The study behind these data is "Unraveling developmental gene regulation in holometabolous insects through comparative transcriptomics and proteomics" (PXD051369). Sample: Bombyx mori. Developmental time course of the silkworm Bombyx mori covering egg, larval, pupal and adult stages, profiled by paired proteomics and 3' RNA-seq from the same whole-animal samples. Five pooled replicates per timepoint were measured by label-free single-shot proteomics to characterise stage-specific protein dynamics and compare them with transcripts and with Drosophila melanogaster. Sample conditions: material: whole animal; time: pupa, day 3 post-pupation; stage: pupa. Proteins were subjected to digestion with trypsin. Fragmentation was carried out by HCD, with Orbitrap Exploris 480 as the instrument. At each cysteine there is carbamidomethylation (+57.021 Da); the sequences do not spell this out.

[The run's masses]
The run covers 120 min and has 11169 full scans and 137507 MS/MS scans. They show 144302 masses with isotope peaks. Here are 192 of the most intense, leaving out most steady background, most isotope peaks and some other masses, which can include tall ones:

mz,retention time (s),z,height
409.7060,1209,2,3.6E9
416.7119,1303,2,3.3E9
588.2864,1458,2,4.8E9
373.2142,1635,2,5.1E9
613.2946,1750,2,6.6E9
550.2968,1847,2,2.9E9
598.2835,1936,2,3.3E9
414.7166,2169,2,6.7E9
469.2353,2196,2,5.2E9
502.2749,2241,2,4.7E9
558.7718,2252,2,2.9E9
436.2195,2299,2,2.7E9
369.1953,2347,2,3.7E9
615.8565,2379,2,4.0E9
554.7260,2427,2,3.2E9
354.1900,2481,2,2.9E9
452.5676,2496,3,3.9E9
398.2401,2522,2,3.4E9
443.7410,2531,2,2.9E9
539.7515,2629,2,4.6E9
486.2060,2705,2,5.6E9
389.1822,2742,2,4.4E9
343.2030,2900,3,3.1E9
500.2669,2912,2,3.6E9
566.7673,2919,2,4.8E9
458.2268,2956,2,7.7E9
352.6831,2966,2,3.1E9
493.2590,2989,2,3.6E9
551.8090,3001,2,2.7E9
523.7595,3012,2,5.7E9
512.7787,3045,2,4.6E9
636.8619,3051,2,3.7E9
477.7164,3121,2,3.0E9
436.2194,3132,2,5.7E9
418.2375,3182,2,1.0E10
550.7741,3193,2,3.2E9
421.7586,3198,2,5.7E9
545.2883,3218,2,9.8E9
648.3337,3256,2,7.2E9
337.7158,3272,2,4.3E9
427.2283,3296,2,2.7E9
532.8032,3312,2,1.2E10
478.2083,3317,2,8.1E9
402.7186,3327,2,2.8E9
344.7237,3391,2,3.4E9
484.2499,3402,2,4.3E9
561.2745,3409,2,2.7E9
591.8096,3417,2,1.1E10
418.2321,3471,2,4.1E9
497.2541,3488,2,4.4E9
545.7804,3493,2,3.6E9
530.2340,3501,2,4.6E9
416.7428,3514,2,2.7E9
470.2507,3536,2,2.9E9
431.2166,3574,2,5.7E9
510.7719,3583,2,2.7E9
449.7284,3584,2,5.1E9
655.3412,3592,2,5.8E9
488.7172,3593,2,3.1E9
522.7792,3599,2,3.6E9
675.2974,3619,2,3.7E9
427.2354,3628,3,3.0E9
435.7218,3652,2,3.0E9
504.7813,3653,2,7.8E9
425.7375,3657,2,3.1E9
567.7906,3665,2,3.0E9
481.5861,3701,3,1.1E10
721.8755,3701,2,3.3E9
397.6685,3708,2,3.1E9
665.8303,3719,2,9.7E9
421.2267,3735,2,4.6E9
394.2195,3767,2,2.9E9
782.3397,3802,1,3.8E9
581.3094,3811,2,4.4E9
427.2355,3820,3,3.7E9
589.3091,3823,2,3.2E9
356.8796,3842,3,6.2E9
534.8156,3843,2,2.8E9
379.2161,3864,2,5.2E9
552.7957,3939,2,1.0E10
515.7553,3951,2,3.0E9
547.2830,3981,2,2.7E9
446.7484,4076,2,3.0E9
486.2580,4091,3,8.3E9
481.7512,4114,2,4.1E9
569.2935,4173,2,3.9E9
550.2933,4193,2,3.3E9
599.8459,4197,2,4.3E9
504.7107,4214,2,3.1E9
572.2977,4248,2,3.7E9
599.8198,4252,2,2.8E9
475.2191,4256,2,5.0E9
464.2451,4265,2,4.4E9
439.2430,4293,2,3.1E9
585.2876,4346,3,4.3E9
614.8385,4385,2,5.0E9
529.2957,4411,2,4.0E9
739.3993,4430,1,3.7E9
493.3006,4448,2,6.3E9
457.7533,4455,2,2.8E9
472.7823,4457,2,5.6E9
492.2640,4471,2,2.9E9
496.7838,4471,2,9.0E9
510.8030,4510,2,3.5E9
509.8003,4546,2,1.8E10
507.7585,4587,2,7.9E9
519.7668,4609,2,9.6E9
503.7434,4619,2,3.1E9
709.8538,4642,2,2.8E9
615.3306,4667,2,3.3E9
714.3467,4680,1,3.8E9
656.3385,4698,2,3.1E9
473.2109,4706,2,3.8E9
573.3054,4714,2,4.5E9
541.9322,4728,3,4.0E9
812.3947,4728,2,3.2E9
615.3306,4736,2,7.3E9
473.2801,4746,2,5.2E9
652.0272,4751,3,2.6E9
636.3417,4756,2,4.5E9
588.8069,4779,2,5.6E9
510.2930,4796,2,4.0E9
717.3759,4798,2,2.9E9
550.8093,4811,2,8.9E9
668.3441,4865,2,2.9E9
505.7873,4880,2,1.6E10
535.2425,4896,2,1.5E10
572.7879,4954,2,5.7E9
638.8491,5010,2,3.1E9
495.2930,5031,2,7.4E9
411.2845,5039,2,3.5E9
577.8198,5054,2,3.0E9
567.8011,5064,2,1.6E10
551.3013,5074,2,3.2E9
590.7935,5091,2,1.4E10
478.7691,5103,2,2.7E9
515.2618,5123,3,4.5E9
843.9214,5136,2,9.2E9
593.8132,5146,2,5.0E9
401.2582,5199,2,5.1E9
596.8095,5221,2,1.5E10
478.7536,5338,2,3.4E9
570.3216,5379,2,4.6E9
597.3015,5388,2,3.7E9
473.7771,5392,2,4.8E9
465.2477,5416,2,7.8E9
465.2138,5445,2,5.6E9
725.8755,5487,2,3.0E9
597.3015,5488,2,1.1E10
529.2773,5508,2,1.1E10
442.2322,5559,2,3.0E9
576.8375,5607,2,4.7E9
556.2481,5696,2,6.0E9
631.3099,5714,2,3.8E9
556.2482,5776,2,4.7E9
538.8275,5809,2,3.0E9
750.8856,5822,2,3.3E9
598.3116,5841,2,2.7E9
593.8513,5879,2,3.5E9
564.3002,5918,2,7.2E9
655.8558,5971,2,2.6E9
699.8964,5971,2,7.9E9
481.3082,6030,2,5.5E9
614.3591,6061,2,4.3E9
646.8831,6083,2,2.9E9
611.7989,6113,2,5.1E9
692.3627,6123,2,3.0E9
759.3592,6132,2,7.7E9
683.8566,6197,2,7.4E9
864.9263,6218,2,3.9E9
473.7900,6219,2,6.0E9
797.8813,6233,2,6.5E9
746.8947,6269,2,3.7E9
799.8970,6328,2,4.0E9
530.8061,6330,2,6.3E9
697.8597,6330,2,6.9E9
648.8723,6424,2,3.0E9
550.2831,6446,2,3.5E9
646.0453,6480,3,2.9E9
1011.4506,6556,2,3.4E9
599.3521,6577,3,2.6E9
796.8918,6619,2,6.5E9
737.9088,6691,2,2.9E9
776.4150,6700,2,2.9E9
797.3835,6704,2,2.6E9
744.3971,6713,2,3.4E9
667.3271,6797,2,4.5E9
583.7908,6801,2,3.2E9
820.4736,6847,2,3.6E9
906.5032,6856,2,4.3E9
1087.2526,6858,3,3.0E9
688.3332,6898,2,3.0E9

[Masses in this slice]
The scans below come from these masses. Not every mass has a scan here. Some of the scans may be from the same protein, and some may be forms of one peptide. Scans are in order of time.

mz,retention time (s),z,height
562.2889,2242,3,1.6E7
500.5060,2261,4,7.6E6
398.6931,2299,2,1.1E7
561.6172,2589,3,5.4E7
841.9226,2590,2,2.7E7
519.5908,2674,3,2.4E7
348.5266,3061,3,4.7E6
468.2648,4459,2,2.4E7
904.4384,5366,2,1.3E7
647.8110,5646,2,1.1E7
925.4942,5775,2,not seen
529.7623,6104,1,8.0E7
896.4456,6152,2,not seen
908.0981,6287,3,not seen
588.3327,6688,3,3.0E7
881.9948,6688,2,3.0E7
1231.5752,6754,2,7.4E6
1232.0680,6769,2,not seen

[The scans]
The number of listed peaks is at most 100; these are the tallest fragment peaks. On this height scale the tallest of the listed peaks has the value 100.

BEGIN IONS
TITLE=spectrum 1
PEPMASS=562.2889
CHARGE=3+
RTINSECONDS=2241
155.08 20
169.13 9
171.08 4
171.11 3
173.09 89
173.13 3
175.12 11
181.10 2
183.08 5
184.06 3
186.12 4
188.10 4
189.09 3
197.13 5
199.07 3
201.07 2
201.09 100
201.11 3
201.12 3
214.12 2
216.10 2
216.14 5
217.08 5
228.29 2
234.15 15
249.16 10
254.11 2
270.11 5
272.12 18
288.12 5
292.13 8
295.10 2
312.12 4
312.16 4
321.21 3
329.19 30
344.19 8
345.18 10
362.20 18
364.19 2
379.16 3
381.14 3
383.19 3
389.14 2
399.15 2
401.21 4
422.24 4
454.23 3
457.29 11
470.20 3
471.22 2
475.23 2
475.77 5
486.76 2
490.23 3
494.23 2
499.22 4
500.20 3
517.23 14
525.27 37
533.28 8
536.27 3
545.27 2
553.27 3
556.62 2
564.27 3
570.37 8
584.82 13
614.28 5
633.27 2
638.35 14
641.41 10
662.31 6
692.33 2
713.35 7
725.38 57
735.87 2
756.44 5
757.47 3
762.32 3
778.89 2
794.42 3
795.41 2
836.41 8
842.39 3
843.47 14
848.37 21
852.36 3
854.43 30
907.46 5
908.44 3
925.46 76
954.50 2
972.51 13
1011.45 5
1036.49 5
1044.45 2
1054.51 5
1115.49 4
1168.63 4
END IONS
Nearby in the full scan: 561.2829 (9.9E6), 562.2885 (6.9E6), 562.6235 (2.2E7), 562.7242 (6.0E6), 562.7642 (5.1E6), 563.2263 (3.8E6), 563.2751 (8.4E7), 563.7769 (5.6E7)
Call: KSEGDPVESDALKPGR (0.99)
From: Fructose-1,6-bisphosphatase isozyme 2 (732915, Q1HQ57)
Ions assigned: 173.09 is b3^2, 175.12 is y1, 216.14 is b2, 270.11 is int GDP, 321.21 is y6^2, 329.19 is y3, 345.18 is b3, 399.15 is int EGDP, 422.24 is y8^2, 457.29 is y4, 486.76 is y9^2, 499.22 is b5-H2O, 500.20 is b5-NH3, 517.23 is b5, 556.62 is p-NH3^3, 570.37 is y5, 584.82 is y11^2, 614.28 is b6, 641.41 is y6, 713.35 is b7, 756.44 is y7, 778.89 is y15^2, 842.39 is b8, 843.47 is y8, 954.50 is y9-H2O, 972.51 is y9, 1044.45 is b10, 1115.49 is b11, 1168.63 is y11
Probably mixed in: AEAESLYQSK [z=2] - 201.09 is b2, 234.15 is y2, 272.12 is b3, 362.20 is y3, 525.27 is y4, 638.35 is y5, 725.38 is y6, 854.43 is y7, 925.46 is y8, 1054.51 is y9

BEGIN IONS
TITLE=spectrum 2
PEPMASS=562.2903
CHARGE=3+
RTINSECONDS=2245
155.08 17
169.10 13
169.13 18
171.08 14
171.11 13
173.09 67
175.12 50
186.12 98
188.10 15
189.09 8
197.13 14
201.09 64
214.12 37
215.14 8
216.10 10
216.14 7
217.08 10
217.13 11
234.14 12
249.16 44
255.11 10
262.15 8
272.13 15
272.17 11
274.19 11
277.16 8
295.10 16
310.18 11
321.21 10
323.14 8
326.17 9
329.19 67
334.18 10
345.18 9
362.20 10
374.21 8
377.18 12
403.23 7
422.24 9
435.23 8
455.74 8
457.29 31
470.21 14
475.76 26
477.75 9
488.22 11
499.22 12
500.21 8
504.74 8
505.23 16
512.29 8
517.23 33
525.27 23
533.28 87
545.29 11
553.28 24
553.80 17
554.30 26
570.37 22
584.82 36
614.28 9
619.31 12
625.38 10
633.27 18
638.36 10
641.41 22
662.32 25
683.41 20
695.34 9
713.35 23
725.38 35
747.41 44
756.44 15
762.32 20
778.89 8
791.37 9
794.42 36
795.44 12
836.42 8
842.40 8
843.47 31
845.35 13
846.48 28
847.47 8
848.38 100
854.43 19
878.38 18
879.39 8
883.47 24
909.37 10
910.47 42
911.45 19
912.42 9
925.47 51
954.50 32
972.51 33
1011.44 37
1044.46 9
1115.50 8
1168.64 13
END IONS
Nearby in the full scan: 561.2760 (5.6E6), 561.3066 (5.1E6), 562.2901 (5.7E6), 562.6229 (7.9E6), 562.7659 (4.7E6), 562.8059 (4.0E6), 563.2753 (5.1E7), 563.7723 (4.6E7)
The same precursor as scan 1 and at about the same time. Recurring here: that scan's y6^2, y7, y8, y8^2, y9, y11, y11^2 and y15^2.
Call: KSEGDPVESDALKPGR (0.99)
From: Fructose-1,6-bisphosphatase isozyme 2 (732915, Q1HQ57)
Ions assigned: 173.09 is b3^2, 175.12 is y1, 216.14 is b2, 321.21 is y6^2, 326.17 is int PVE, 329.19 is y3, 345.18 is b3, 422.24 is y8^2, 457.29 is y4, 477.75 is y9-H2O^2, 499.22 is b5-H2O, 517.23 is b5, 570.37 is y5, 584.82 is y11^2, 614.28 is b6, 641.41 is y6, 695.34 is b7-H2O, 713.35 is b7, 756.44 is y7, 778.89 is y15^2, 842.40 is b8, 843.47 is y8, 954.50 is y9-H2O, 972.51 is y9, 1044.46 is b10, 1115.50 is b11, 1168.64 is y11
Probably mixed in: AEAESLYQSK [z=2] - 201.09 is b2, 234.14 is y2, 362.20 is y3, 525.27 is y4, 725.38 is y6, 854.43 is y7, 925.47 is y8

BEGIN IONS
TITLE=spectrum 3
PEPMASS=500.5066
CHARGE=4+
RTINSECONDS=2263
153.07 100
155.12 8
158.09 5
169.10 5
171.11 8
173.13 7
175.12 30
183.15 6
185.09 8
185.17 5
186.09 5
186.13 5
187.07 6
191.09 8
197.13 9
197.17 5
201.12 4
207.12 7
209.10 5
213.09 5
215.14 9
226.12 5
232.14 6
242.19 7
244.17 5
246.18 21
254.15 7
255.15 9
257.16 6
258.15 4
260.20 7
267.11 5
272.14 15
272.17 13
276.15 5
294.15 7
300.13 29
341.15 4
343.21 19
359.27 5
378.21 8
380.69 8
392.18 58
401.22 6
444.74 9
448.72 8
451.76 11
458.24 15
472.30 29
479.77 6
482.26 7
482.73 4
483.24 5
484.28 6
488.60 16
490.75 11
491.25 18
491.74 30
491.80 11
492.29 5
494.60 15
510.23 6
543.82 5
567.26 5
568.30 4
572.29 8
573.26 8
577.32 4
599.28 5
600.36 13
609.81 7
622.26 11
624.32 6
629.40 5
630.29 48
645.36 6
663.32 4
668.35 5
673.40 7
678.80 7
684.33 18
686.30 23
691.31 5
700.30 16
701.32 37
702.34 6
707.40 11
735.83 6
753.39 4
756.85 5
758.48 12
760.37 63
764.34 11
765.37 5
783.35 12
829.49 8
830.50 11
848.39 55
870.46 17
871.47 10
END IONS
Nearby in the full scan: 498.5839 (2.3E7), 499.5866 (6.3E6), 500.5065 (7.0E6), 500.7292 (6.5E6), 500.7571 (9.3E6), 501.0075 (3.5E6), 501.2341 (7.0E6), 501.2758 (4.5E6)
Call: GAGVHETGHDAHTEQLLVK (0.80); none of these (0.20)
From: GDP-mannose 4,6-dehydratase (101735837, A0A8R1WNJ8), if the peptide is right
Ions assigned: 158.09 is a3, 186.09 is b3, 246.18 is y2, 359.27 is y3, 484.28 is y8^2, 572.29 is y15^3, 577.32 is y10^2, 624.32 is y17^3, 691.31 is b8-H2O, 700.30 is b14^2, 764.34 is b15^2, 830.50 is y7

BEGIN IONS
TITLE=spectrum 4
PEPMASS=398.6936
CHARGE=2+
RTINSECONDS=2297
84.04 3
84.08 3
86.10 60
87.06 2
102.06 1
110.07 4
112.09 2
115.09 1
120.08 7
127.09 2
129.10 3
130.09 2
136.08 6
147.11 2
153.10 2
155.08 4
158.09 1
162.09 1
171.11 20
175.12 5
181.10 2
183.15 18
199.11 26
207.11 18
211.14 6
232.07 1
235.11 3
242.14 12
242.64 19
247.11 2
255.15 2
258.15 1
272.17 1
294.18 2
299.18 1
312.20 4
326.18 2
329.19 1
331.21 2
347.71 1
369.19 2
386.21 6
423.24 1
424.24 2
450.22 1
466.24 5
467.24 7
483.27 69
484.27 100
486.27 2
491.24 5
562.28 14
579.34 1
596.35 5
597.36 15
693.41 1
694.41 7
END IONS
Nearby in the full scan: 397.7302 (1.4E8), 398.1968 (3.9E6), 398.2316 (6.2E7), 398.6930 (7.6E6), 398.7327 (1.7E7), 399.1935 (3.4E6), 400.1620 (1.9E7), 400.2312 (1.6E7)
Call: SFACVGR (0.90)
From: GDP-mannose 4,6-dehydratase (101735837, A0A8R1WNJ8)
Ions assigned: 112.09 is immonium R-NH3, 120.08 is immonium F, 158.09 is y1-NH3, 175.12 is y1, 207.11 is a2, 235.11 is b2, 331.21 is y3, 491.24 is y4, 562.28 is y5
Probably mixed in: TPIPGGPR [z=2] - 199.11 is b2, 272.17 is y2, 329.19 is y3, 386.21 is y4, 483.27 is y5, 596.35 is y6, 693.41 is y7

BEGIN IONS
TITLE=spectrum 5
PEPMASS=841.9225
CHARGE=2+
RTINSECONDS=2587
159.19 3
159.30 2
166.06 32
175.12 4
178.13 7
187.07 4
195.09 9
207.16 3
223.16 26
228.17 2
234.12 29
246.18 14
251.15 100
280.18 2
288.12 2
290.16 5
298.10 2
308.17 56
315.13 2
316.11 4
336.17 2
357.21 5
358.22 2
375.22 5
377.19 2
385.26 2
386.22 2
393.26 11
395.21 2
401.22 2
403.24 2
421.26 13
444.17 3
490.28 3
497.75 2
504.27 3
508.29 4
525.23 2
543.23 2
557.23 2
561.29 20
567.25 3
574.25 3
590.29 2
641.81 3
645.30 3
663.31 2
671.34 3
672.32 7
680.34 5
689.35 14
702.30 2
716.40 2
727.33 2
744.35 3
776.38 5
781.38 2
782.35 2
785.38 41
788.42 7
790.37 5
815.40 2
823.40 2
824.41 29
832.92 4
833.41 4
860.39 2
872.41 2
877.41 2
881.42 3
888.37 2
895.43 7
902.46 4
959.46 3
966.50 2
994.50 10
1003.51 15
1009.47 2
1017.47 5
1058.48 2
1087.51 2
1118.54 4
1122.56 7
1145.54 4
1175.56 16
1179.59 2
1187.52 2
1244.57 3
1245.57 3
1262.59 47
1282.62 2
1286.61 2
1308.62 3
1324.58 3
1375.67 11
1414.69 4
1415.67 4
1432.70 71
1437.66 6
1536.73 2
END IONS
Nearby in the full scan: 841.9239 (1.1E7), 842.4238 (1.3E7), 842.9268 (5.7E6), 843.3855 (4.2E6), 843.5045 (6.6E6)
Call: LHGISGDTNVQGEEVK (0.99)
From: Fructose-1,6-bisphosphatase isozyme 2 (732915, Q1HQ57)
Ions assigned: 187.07 is int GE, 195.09 is int HG, 223.16 is a2, 228.17 is y2-H2O, 246.18 is y2, 251.15 is b2, 280.18 is a3, 290.16 is b3-H2O, 298.10 is int GEE-H2O, 308.17 is b3, 315.13 is int QGE, 316.11 is int GEE, 357.21 is y3-H2O, 375.22 is y3, 393.26 is a4, 395.21 is int HGIS, 403.24 is b4-H2O, 421.26 is b4, 444.17 is int QGEE, 490.28 is b5-H2O, 497.75 is b10^2, 504.27 is y4, 508.29 is b5, 561.29 is y5, 590.29 is b12^2, 671.34 is y6-H2O, 672.32 is y6-NH3, 680.34 is b7, 689.35 is y6, 776.38 is y15-H2O^2, 781.38 is b8, 785.38 is y15^2, 788.42 is y7, 832.92 is p-H2O^2, 833.41 is p-NH3^2, 877.41 is b9-H2O, 895.43 is b9, 902.46 is y8, 966.50 is a10, 994.50 is b10, 1003.51 is y9, 1118.54 is y10, 1122.56 is b11, 1175.56 is y11, 1179.59 is b12, 1244.57 is y12-H2O, 1245.57 is y12-NH3, 1262.59 is y12, 1308.62 is b13, 1375.67 is y13, 1414.69 is y14-H2O, 1415.67 is y14-NH3, 1432.70 is y14, 1437.66 is b14, 1536.73 is b15

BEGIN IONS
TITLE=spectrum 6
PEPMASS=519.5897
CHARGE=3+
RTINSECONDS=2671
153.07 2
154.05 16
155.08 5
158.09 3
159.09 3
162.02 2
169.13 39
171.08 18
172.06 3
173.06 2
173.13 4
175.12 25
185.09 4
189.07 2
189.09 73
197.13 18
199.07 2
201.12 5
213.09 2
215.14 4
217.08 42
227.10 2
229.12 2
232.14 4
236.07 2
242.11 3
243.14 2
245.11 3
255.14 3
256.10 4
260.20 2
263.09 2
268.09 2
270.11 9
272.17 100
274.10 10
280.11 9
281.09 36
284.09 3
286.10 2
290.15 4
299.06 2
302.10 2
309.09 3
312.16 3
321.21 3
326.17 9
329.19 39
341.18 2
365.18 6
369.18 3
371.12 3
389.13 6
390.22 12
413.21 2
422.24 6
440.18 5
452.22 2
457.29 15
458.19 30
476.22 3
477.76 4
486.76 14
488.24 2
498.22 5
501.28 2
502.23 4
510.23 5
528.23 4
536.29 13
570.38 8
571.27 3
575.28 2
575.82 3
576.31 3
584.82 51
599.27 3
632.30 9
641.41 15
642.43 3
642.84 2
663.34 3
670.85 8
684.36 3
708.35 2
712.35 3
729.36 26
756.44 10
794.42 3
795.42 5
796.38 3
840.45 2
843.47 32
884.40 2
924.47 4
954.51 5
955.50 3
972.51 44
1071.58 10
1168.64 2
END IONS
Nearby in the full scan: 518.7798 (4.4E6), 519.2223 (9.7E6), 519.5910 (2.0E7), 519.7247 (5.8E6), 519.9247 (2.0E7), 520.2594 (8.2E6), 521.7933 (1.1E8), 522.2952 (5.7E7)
Compared with scan 1, the neutral mass is about 128.10 Da lighter. Recurring here: scan 1's y6^2, y7, y8, y8^2, y9, y9^2, y11 and y11^2. Moved by the same mass: that scan's b3 to 217.08 (b2 here), b5 to 389.13 (b4 here).
Call: SEGDPVESDALKPGR (0.99)
From: Fructose-1,6-bisphosphatase isozyme 2 (732915, Q1HQ57)
Ions assigned: 155.08 is int PG, 158.09 is y1-NH3, 169.13 is int PV-CO, 173.06 is int GD, 175.12 is y1, 185.09 is int DP-CO, 189.09 is a2, 197.13 is int PV, 199.07 is b2-H2O, 201.12 is int VE-CO, 213.09 is int DP, 217.08 is b2, 229.12 is int VE, 232.14 is y2, 256.10 is b3-H2O, 270.11 is int GDP, 274.10 is b3, 284.09 is int EGD-H2O, 302.10 is int EGD, 312.16 is y3-NH3, 321.21 is y6^2, 326.17 is int PVE, 329.19 is y3, 369.18 is int GDPV, 371.12 is b4-H2O, 389.13 is b4, 413.21 is int PVES, 422.24 is y8^2, 457.29 is y4, 477.76 is y9-H2O^2, 486.76 is y9^2, 528.23 is int PVESD, 536.29 is y10^2, 570.38 is y5, 575.82 is y11-H2O^2, 576.31 is y11-NH3^2, 584.82 is y11^2, 599.27 is int PVESDA, 641.41 is y6, 670.85 is y13^2, 756.44 is y7, 843.47 is y8, 954.51 is y9-H2O, 955.50 is y9-NH3, 972.51 is y9, 1071.58 is y10, 1168.64 is y11

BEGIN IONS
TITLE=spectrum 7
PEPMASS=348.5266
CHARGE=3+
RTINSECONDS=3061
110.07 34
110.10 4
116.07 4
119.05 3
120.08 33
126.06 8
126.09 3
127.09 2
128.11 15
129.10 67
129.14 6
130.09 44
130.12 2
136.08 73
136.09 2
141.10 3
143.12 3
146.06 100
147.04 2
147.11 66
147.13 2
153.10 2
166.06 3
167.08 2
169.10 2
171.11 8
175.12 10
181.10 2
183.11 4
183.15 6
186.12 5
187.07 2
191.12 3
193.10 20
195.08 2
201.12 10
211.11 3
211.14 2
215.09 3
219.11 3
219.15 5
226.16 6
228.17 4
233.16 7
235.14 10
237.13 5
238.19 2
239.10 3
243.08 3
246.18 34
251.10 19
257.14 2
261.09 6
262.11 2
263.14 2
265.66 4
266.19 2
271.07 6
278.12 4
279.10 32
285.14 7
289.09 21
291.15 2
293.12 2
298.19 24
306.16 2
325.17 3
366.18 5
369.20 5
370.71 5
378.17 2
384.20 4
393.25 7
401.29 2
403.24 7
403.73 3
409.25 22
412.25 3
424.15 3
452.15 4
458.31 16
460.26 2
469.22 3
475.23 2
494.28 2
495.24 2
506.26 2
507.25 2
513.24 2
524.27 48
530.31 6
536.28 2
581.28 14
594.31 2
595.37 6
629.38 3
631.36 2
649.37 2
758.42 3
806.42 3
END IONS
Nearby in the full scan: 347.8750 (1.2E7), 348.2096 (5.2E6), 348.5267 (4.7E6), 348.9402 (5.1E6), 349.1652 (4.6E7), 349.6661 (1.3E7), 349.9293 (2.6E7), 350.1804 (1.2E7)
Call: GYEVHGILR (0.45); none of these (0.55)
From: GDP-mannose 4,6-dehydratase (101735837, A0A8R1WNJ8), if the peptide is right
Ions assigned: 110.07 is immonium H, 136.08 is immonium Y, 175.12 is y1, 193.10 is a2, 298.19 is y5^2, 401.29 is y3, 403.24 is y7-H2O^2, 403.73 is y7-NH3^2, 412.25 is y7^2, 458.31 is y4, 595.37 is y5

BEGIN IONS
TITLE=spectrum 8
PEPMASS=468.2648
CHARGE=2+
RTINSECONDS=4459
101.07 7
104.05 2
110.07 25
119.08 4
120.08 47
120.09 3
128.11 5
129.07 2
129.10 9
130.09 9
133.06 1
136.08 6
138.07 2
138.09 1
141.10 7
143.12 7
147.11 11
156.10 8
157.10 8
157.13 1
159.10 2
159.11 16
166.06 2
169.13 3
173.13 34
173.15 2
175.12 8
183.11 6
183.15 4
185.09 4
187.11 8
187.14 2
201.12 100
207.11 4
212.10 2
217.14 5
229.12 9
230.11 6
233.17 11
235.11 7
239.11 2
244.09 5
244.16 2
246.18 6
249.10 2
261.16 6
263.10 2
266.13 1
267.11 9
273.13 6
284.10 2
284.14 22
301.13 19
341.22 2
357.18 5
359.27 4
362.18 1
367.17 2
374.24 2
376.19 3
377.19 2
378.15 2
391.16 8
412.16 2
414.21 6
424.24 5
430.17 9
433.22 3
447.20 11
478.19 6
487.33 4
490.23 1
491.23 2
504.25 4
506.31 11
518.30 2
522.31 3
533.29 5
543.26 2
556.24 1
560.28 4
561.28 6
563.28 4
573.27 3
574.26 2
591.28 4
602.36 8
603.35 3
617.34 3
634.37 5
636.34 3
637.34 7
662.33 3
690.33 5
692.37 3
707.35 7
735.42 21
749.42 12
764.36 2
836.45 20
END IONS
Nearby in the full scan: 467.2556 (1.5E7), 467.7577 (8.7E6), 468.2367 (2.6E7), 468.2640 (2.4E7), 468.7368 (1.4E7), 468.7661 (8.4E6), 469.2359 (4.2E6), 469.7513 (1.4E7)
Call: VSFDQLVK (0.99)
From: GDP-mannose 4,6-dehydratase (101735837, A0A8R1WNJ8)
Ions assigned: 101.07 is immonium Q, 120.08 is immonium F, 129.10 is y1-H2O, 130.09 is y1-NH3, 147.11 is y1, 159.11 is a2, 187.11 is b2, 244.16 is y4^2, 246.18 is y2, 341.22 is int QLV, 357.18 is int DQL, 359.27 is y3, 391.16 is int FDQ, 478.19 is int SFDQ, 487.33 is y4, 504.25 is int FDQL, 602.36 is y5, 690.33 is b6, 749.42 is y6, 836.45 is y7

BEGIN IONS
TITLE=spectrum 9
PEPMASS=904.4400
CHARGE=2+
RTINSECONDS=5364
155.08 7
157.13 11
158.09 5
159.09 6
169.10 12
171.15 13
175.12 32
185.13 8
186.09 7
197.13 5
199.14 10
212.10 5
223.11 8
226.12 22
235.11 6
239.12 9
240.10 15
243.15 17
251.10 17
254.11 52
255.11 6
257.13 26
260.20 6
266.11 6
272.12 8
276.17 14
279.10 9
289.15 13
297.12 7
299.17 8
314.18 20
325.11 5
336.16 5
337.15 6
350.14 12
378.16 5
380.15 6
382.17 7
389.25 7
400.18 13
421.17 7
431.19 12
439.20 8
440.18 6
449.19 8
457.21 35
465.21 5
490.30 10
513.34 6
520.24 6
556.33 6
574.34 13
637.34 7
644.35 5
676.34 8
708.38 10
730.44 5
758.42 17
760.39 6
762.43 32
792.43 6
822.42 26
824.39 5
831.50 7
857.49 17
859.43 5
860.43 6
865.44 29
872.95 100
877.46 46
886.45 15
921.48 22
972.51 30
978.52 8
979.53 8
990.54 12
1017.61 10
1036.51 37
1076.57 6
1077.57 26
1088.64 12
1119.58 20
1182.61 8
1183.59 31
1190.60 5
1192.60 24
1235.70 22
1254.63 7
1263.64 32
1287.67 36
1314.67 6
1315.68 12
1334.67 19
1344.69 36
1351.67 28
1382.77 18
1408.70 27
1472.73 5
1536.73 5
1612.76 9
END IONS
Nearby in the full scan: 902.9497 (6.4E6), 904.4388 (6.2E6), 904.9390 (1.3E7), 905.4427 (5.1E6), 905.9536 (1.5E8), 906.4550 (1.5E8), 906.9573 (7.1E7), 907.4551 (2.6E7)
Call: [+42.0106]-TQQGPAFDVNAM[+15.9949]TLTR (0.99)
From: Fructose-1,6-bisphosphatase isozyme 2 (732915, Q1HQ57)
Ions assigned: 158.09 is y1-NH3, 175.12 is y1, 226.12 is int GPA, 254.11 is b2-H2O, 272.12 is b2, 276.17 is y2, 382.17 is b3-H2O, 389.25 is y3, 400.18 is b3, 431.19 is int PAFD, 439.20 is b4-H2O, 440.18 is b4-NH3, 457.21 is b4, 490.30 is y4, 637.34 is y5, 676.34 is y12^2, 708.38 is y6, 758.42 is y7-CH4SO, 822.42 is y7, 824.39 is y15-NH3^2, 857.49 is y8-CH4SO, 921.48 is y8, 972.51 is y9-CH4SO, 1036.51 is y9, 1119.58 is y10-CH4SO, 1183.59 is y10, 1254.63 is y11, 1287.67 is y12-CH4SO, 1344.69 is y13-CH4SO, 1351.67 is y12, 1408.70 is y13, 1536.73 is y14

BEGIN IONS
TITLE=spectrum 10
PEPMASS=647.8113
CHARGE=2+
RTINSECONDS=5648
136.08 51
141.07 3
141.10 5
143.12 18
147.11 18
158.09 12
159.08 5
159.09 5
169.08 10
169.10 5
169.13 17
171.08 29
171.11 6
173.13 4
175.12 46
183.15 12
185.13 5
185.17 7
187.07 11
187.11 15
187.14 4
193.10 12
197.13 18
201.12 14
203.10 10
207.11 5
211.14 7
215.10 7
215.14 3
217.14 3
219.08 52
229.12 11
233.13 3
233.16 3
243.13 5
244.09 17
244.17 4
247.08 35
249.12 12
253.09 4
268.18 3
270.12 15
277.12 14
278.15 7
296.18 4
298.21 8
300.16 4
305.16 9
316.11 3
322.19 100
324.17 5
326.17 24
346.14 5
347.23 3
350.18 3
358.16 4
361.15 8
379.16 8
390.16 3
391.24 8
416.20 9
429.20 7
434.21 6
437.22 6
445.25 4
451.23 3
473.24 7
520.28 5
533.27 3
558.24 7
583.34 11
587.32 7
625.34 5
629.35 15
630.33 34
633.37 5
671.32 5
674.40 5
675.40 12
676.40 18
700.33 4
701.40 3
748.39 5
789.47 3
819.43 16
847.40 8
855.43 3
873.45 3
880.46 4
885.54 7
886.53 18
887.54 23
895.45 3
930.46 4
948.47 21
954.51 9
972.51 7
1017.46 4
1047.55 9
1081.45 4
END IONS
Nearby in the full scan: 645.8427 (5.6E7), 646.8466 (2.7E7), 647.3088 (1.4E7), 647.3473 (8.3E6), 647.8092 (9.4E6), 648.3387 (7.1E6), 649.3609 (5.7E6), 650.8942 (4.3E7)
Call: DMVEADLELMK with an M+1 precursor (0.99)
From: GDP-mannose 4,6-dehydratase (101735837, A0A8R1WNJ8)
Ions assigned: 147.11 is y1, 219.08 is a2, 247.08 is b2, 278.15 is y2, 346.14 is b3, 520.28 is y4, 748.39 is y6, 819.43 is y7, 930.46 is y8-H2O, 948.47 is y8, 1047.55 is y9

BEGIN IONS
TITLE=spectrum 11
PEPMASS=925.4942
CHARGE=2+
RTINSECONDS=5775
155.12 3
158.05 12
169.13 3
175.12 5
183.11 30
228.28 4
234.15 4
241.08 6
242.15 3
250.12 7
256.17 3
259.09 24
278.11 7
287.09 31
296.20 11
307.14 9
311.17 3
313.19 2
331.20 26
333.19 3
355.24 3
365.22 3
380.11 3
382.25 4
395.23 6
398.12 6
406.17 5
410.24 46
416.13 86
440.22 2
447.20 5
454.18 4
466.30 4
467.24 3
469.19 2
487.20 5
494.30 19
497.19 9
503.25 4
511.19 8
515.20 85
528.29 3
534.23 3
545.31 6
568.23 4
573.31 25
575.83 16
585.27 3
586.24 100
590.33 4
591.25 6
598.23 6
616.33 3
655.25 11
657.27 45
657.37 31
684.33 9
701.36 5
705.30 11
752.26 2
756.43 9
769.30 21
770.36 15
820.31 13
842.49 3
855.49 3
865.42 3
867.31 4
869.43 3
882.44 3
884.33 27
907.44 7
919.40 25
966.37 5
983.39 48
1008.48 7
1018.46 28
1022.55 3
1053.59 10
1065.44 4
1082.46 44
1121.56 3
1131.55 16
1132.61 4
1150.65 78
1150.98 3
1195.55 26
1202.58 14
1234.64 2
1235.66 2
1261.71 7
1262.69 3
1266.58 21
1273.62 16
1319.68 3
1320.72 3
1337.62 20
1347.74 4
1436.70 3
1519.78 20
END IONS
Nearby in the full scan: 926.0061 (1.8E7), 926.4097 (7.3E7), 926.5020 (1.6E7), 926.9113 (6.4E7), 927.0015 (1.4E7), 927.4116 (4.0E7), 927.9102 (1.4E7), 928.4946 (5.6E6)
Call: YFRPTEVDLLLGDPSK (0.90)
From: GDP-mannose 4,6-dehydratase (101735837, A0A8R1WNJ8)
Ions assigned: 234.15 is y2, 313.19 is y3-H2O, 331.20 is y3, 467.24 is b3, 503.25 is y5, 616.33 is y6, 842.49 is y8, 1008.48 is b8, 1121.56 is b9, 1234.64 is b10, 1347.74 is b11, 1519.78 is b13

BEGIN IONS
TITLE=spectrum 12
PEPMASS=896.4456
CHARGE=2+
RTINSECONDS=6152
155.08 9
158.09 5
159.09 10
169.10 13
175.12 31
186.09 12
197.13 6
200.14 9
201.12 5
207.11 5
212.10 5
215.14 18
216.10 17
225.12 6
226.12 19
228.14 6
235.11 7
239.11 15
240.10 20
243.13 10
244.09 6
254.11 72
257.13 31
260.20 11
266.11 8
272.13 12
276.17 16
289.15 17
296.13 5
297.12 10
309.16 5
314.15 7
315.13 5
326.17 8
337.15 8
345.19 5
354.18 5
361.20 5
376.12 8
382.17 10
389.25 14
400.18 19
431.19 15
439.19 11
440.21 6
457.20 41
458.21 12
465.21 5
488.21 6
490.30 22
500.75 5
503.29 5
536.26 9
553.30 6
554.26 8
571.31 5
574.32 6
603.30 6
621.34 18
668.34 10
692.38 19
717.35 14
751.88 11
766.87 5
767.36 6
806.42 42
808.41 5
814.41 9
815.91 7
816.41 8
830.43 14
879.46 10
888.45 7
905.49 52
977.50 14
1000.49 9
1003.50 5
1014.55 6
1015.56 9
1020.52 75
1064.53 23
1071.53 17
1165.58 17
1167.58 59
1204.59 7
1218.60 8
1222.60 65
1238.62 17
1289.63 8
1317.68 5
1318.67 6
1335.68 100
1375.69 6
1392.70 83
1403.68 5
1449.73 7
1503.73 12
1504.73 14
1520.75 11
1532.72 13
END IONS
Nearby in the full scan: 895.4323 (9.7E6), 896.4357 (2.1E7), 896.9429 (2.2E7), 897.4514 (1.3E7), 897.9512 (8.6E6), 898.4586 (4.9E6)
Compared with scan 9, this peptide measures about 15.99 Da lighter. Recurring here: that scan's b2, b3, b4, y1, y2, y3 and y4. Shifted by that mass: scan 9's y5 to 621.34, y6 to 692.38, y7 to 806.42, y8 to 905.49, y9 to 1020.52.
Call: [+42.0106]-TQQGPAFDVNAMTLTR (0.90)
From: Fructose-1,6-bisphosphatase isozyme 2 (732915, Q1HQ57)
Ions assigned: 155.08 is int GP, 158.09 is y1-NH3, 169.10 is int PA, 175.12 is y1, 186.09 is int QG, 197.13 is int TL-H2O, 215.14 is int TL, 226.12 is int GPA, 254.11 is b2-H2O, 257.13 is int QQ, 272.13 is b2, 276.17 is y2, 314.15 is int QQG, 354.18 is int QGPA, 382.17 is b3-H2O, 389.25 is y3, 400.18 is b3, 431.19 is int PAFD, 439.19 is b4-H2O, 457.20 is b4, 490.30 is y4, 554.26 is b5, 621.34 is y5, 668.34 is y12^2, 692.38 is y6, 751.88 is y14-H2O^2, 806.42 is y7, 815.91 is y15-H2O^2, 816.41 is y15-H2O^2 isotope, 905.49 is y8, 1003.50 is y9-NH3, 1020.52 is y9, 1167.58 is y10, 1238.62 is y11, 1317.68 is y12-H2O, 1318.67 is y12-H2O isotope, 1335.68 is y12, 1392.70 is y13, 1503.73 is y14-NH3, 1504.73 is y14-NH3 isotope, 1520.75 is y14

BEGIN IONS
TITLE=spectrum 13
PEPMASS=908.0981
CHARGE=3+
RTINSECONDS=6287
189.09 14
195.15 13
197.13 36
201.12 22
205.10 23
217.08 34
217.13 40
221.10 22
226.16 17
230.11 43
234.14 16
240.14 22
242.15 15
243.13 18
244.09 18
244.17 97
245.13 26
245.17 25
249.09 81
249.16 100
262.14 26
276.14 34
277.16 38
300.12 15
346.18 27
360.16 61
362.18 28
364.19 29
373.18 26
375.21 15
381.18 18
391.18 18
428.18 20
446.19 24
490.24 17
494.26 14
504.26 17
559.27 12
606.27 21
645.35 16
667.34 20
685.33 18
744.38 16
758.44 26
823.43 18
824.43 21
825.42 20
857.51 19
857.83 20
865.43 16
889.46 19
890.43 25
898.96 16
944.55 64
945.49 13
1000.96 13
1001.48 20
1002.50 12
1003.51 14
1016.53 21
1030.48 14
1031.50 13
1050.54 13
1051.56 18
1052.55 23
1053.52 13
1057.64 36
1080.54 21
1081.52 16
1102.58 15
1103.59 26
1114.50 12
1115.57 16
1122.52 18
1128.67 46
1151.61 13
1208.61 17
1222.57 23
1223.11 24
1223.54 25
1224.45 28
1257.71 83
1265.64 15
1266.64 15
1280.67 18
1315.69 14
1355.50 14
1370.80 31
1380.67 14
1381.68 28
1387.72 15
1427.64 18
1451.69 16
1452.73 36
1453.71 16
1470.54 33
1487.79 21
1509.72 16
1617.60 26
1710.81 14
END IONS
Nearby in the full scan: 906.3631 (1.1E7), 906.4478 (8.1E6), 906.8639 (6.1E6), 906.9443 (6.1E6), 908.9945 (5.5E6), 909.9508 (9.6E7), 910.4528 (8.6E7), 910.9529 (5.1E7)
Call: IYSINEGYAAEWDKGLQDYIEDK with an M+2 precursor (0.90)
From: Fructose-1,6-bisphosphatase isozyme 2 (732915, Q1HQ57)
Ions assigned: 249.16 is a2, 262.14 is y2, 277.16 is b2, 346.18 is b3-H2O, 364.19 is b3, 373.18 is y3-H2O, 391.18 is y3, 504.26 is y4, 667.34 is y5, 1000.96 is y17^2, 1122.52 is y19^2, 1208.61 is y10, 1222.57 is y21^2, 1509.72 is y12

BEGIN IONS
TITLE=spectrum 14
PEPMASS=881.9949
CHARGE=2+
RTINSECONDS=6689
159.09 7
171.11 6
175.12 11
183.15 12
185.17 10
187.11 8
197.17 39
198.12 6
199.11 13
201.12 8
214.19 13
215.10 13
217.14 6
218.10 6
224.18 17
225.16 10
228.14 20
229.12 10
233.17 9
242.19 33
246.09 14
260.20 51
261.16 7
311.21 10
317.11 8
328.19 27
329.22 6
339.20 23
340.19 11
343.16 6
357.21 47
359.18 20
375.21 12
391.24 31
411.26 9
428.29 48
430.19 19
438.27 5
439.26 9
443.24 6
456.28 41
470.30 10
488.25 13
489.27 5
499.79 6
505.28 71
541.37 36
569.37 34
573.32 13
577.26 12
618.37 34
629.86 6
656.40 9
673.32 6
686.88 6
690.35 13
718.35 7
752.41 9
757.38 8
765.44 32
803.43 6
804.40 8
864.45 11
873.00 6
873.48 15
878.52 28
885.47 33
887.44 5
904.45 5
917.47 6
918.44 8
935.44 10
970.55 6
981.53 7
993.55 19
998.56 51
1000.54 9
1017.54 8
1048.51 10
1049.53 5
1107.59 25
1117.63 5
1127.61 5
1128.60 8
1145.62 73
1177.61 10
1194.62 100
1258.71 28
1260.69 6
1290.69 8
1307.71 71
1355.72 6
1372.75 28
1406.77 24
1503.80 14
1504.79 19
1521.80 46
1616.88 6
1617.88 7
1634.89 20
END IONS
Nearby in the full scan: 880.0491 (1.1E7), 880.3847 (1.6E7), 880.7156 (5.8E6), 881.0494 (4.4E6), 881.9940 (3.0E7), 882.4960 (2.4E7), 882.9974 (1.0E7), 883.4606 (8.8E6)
Call: KLDVLSNDLFINMLK (0.99)
From: Fructose-1,6-bisphosphatase isozyme 2 (732915, Q1HQ57)
Ions assigned: 187.11 is int DV-CO, 201.12 is int LS, 214.19 is a2, 215.10 is int DV, 218.10 is int NM-CO, 224.18 is b2-H2O, 225.16 is b2-NH3, 228.14 is int IN, 229.12 is int LD, 233.17 is int LF-CO, 242.19 is b2, 246.09 is int NM, 260.20 is y2, 261.16 is int LF, 317.11 is int SND, 328.19 is int LDV, 329.22 is a3, 339.20 is b3-H2O, 340.19 is b3-NH3, 343.16 is int NDL, 357.21 is b3, 359.18 is int INM, 375.21 is int FIN, 391.24 is y3, 428.29 is a4, 430.19 is int LSND, 438.27 is b4-H2O, 439.26 is b4-NH3, 443.24 is b8^2, 456.28 is b4, 488.25 is y4-NH3, 489.27 is int DLFI, 499.79 is b9^2, 505.28 is y4, 541.37 is a5, 569.37 is b5, 573.32 is b10^2, 618.37 is y5, 629.86 is b11^2, 656.40 is b6, 686.88 is b12^2, 752.41 is b13^2, 765.44 is y6, 873.00 is p-H2O^2, 873.48 is p-NH3^2, 878.52 is y7, 885.47 is b8, 981.53 is b9-NH3, 993.55 is y8, 998.56 is b9, 1107.59 is y9, 1117.63 is a10, 1127.61 is b10-H2O, 1128.60 is b10-NH3, 1145.62 is b10, 1177.61 is y10-NH3, 1194.62 is y10, 1258.71 is b11, 1290.69 is y11-NH3, 1307.71 is y11, 1355.72 is b12-NH3, 1372.75 is b12, 1406.77 is y12, 1503.80 is b13, 1504.79 is y13-NH3, 1521.80 is y13, 1616.88 is b14, 1617.88 is y14-NH3, 1634.89 is y14

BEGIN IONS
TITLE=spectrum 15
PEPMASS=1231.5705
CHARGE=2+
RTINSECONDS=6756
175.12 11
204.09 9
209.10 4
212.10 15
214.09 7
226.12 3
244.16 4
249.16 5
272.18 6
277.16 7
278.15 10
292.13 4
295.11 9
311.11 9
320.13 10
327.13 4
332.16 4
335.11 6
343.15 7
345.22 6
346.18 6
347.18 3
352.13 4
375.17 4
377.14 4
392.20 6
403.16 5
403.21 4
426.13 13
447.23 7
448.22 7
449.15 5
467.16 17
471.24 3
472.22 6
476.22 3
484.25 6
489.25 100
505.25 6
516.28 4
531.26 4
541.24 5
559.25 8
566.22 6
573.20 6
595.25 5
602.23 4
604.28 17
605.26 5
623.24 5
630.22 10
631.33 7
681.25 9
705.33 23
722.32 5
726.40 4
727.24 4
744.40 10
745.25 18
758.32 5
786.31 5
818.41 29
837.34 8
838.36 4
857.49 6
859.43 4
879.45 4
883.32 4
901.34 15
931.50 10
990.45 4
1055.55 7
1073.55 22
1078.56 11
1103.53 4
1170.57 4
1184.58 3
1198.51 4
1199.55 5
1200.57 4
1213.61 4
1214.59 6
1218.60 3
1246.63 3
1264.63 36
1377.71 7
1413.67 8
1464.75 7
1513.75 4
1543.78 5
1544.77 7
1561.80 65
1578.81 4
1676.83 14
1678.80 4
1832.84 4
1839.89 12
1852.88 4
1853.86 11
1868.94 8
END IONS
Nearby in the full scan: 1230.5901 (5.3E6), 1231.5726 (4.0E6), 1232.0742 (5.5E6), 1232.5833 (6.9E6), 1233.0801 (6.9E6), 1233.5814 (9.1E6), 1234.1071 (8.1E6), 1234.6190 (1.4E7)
Call: GVN[+0.9840]GFM[+15.9949]YDPSIGEFILTDPNMK (0.95)
From: Fructose-1,6-bisphosphatase isozyme 2 (732915, Q1HQ57)
Ions assigned: 212.10 is int PN, 278.15 is y2, 295.11 is int FM[+15.9949], 311.11 is int M[+15.9949]Y, 320.13 is int N[+0.9840]GF, 327.13 is int DPN, 343.15 is int PNM, 375.17 is y3-NH3, 392.20 is y3, 426.13 is int M[+15.9949]YD, 448.22 is a5, 467.16 is int N[+0.9840]GFM[+15.9949], 471.24 is y4-H2O, 476.22 is b5, 484.25 is int PSIGE, 489.25 is y4, 559.25 is b6-CH4SO, 604.28 is y5, 705.33 is y6, 758.32 is a7, 786.31 is b7, 818.41 is y7, 837.34 is b8-CH4SO, 901.34 is b8, 931.50 is y8, 1078.56 is y9, 1198.51 is b11, 1264.63 is y11, 1377.71 is y12, 1464.75 is y13, 1543.78 is y14-H2O, 1544.77 is y14-NH3, 1561.80 is y14, 1676.83 is y15, 1839.89 is y16

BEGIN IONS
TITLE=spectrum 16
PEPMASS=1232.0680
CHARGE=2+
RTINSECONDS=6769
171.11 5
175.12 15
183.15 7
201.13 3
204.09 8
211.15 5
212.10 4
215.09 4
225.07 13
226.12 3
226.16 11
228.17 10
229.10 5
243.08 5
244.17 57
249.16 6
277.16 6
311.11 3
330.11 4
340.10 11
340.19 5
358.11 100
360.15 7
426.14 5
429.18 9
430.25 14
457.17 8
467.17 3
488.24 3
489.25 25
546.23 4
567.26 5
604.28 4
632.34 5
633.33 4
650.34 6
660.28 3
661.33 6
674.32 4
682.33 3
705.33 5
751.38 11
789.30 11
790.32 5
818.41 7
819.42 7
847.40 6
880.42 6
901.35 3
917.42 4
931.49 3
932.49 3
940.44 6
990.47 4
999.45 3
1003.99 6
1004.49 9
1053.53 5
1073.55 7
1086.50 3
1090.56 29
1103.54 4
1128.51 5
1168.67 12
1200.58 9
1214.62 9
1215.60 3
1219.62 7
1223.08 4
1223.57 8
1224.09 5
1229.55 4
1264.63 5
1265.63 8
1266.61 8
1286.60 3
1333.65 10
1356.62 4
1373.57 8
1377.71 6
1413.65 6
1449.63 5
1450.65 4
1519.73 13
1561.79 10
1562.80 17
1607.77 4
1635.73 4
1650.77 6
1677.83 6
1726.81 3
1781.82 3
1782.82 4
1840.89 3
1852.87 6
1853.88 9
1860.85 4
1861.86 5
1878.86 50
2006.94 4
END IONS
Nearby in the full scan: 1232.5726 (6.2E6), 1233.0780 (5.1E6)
Call: GVN[+0.9840]GFM[+15.9949]YDPSIGEFILTDPNMK with an M+1 precursor (0.70); none of these (0.30)
From: Fructose-1,6-bisphosphatase isozyme 2 (732915, Q1HQ57), if the peptide is right
Ions assigned: 489.25 is y4, 604.28 is y5, 705.33 is y6, 818.41 is y7, 819.42 is y7 isotope, 901.35 is b8, 931.49 is y8, 932.49 is y8 isotope, 1264.63 is y11, 1265.63 is y11 isotope, 1377.71 is y12, 1561.79 is y14, 1562.80 is y14 isotope, 2006.94 is b19-CH4SO

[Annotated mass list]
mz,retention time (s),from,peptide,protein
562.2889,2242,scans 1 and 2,KSEGDPVESDALKPGR,"Fructose-1,6-bisphosphatase isozyme 2 (Q1HQ57)"
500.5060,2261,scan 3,GAGVHETGHDAHTEQLLVK (uncertain),"GDP-mannose 4,6-dehydratase (A0A8R1WNJ8), if the peptide is right"
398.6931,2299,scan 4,SFACVGR,"GDP-mannose 4,6-dehydratase (A0A8R1WNJ8)"
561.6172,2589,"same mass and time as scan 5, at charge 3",LHGISGDTNVQGEEVK,"Fructose-1,6-bisphosphatase isozyme 2 (Q1HQ57)"
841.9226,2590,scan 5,LHGISGDTNVQGEEVK,"Fructose-1,6-bisphosphatase isozyme 2 (Q1HQ57)"
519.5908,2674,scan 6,SEGDPVESDALKPGR,"Fructose-1,6-bisphosphatase isozyme 2 (Q1HQ57)"
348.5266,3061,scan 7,GYEVHGILR (only a guess),"GDP-mannose 4,6-dehydratase (A0A8R1WNJ8), if the peptide is right"
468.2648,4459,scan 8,VSFDQLVK,"GDP-mannose 4,6-dehydratase (A0A8R1WNJ8)"
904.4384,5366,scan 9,[+42.0106]-TQQGPAFDVNAM[+15.9949]TLTR,"Fructose-1,6-bisphosphatase isozyme 2 (Q1HQ57)"
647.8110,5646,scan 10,DMVEADLELMK with an M+1 precursor,"GDP-mannose 4,6-dehydratase (A0A8R1WNJ8)"
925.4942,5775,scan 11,YFRPTEVDLLLGDPSK,"GDP-mannose 4,6-dehydratase (A0A8R1WNJ8)"
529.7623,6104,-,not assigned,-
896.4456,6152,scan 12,[+42.0106]-TQQGPAFDVNAMTLTR,"Fructose-1,6-bisphosphatase isozyme 2 (Q1HQ57)"
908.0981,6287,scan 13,IYSINEGYAAEWDKGLQDYIEDK with an M+2 precursor,"Fructose-1,6-bisphosphatase isozyme 2 (Q1HQ57)"
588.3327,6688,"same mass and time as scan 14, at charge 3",KLDVLSNDLFINMLK,"Fructose-1,6-bisphosphatase isozyme 2 (Q1HQ57)"
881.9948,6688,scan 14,KLDVLSNDLFINMLK,"Fructose-1,6-bisphosphatase isozyme 2 (Q1HQ57)"
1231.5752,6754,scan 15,GVN[+0.9840]GFM[+15.9949]YDPSIGEFILTDPNMK,"Fructose-1,6-bisphosphatase isozyme 2 (Q1HQ57)"
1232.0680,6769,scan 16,GVN[+0.9840]GFM[+15.9949]YDPSIGEFILTDPNMK with an M+1 precursor (uncertain),"Fructose-1,6-bisphosphatase isozyme 2 (Q1HQ57), if the peptide is right"

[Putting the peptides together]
- Scans 1, 2, 5, 6, 9, 12, 13, 14 and 15: 7 peptides of Fructose-1,6-bisphosphatase isozyme 2 (732915, Q1HQ57). These scans cover residues 2-17, 59-89, 145-160, 185-206 and 213-235 of its 336 residues. Scan 16 may belong here too.
- Scans 4, 8, 10 and 11: 4 peptides of GDP-mannose 4,6-dehydratase (101735837, A0A8R1WNJ8). These scans cover residues 277-283, 312-327 and 338-356 of its 361 residues. Scans 3 and 7 may belong here too.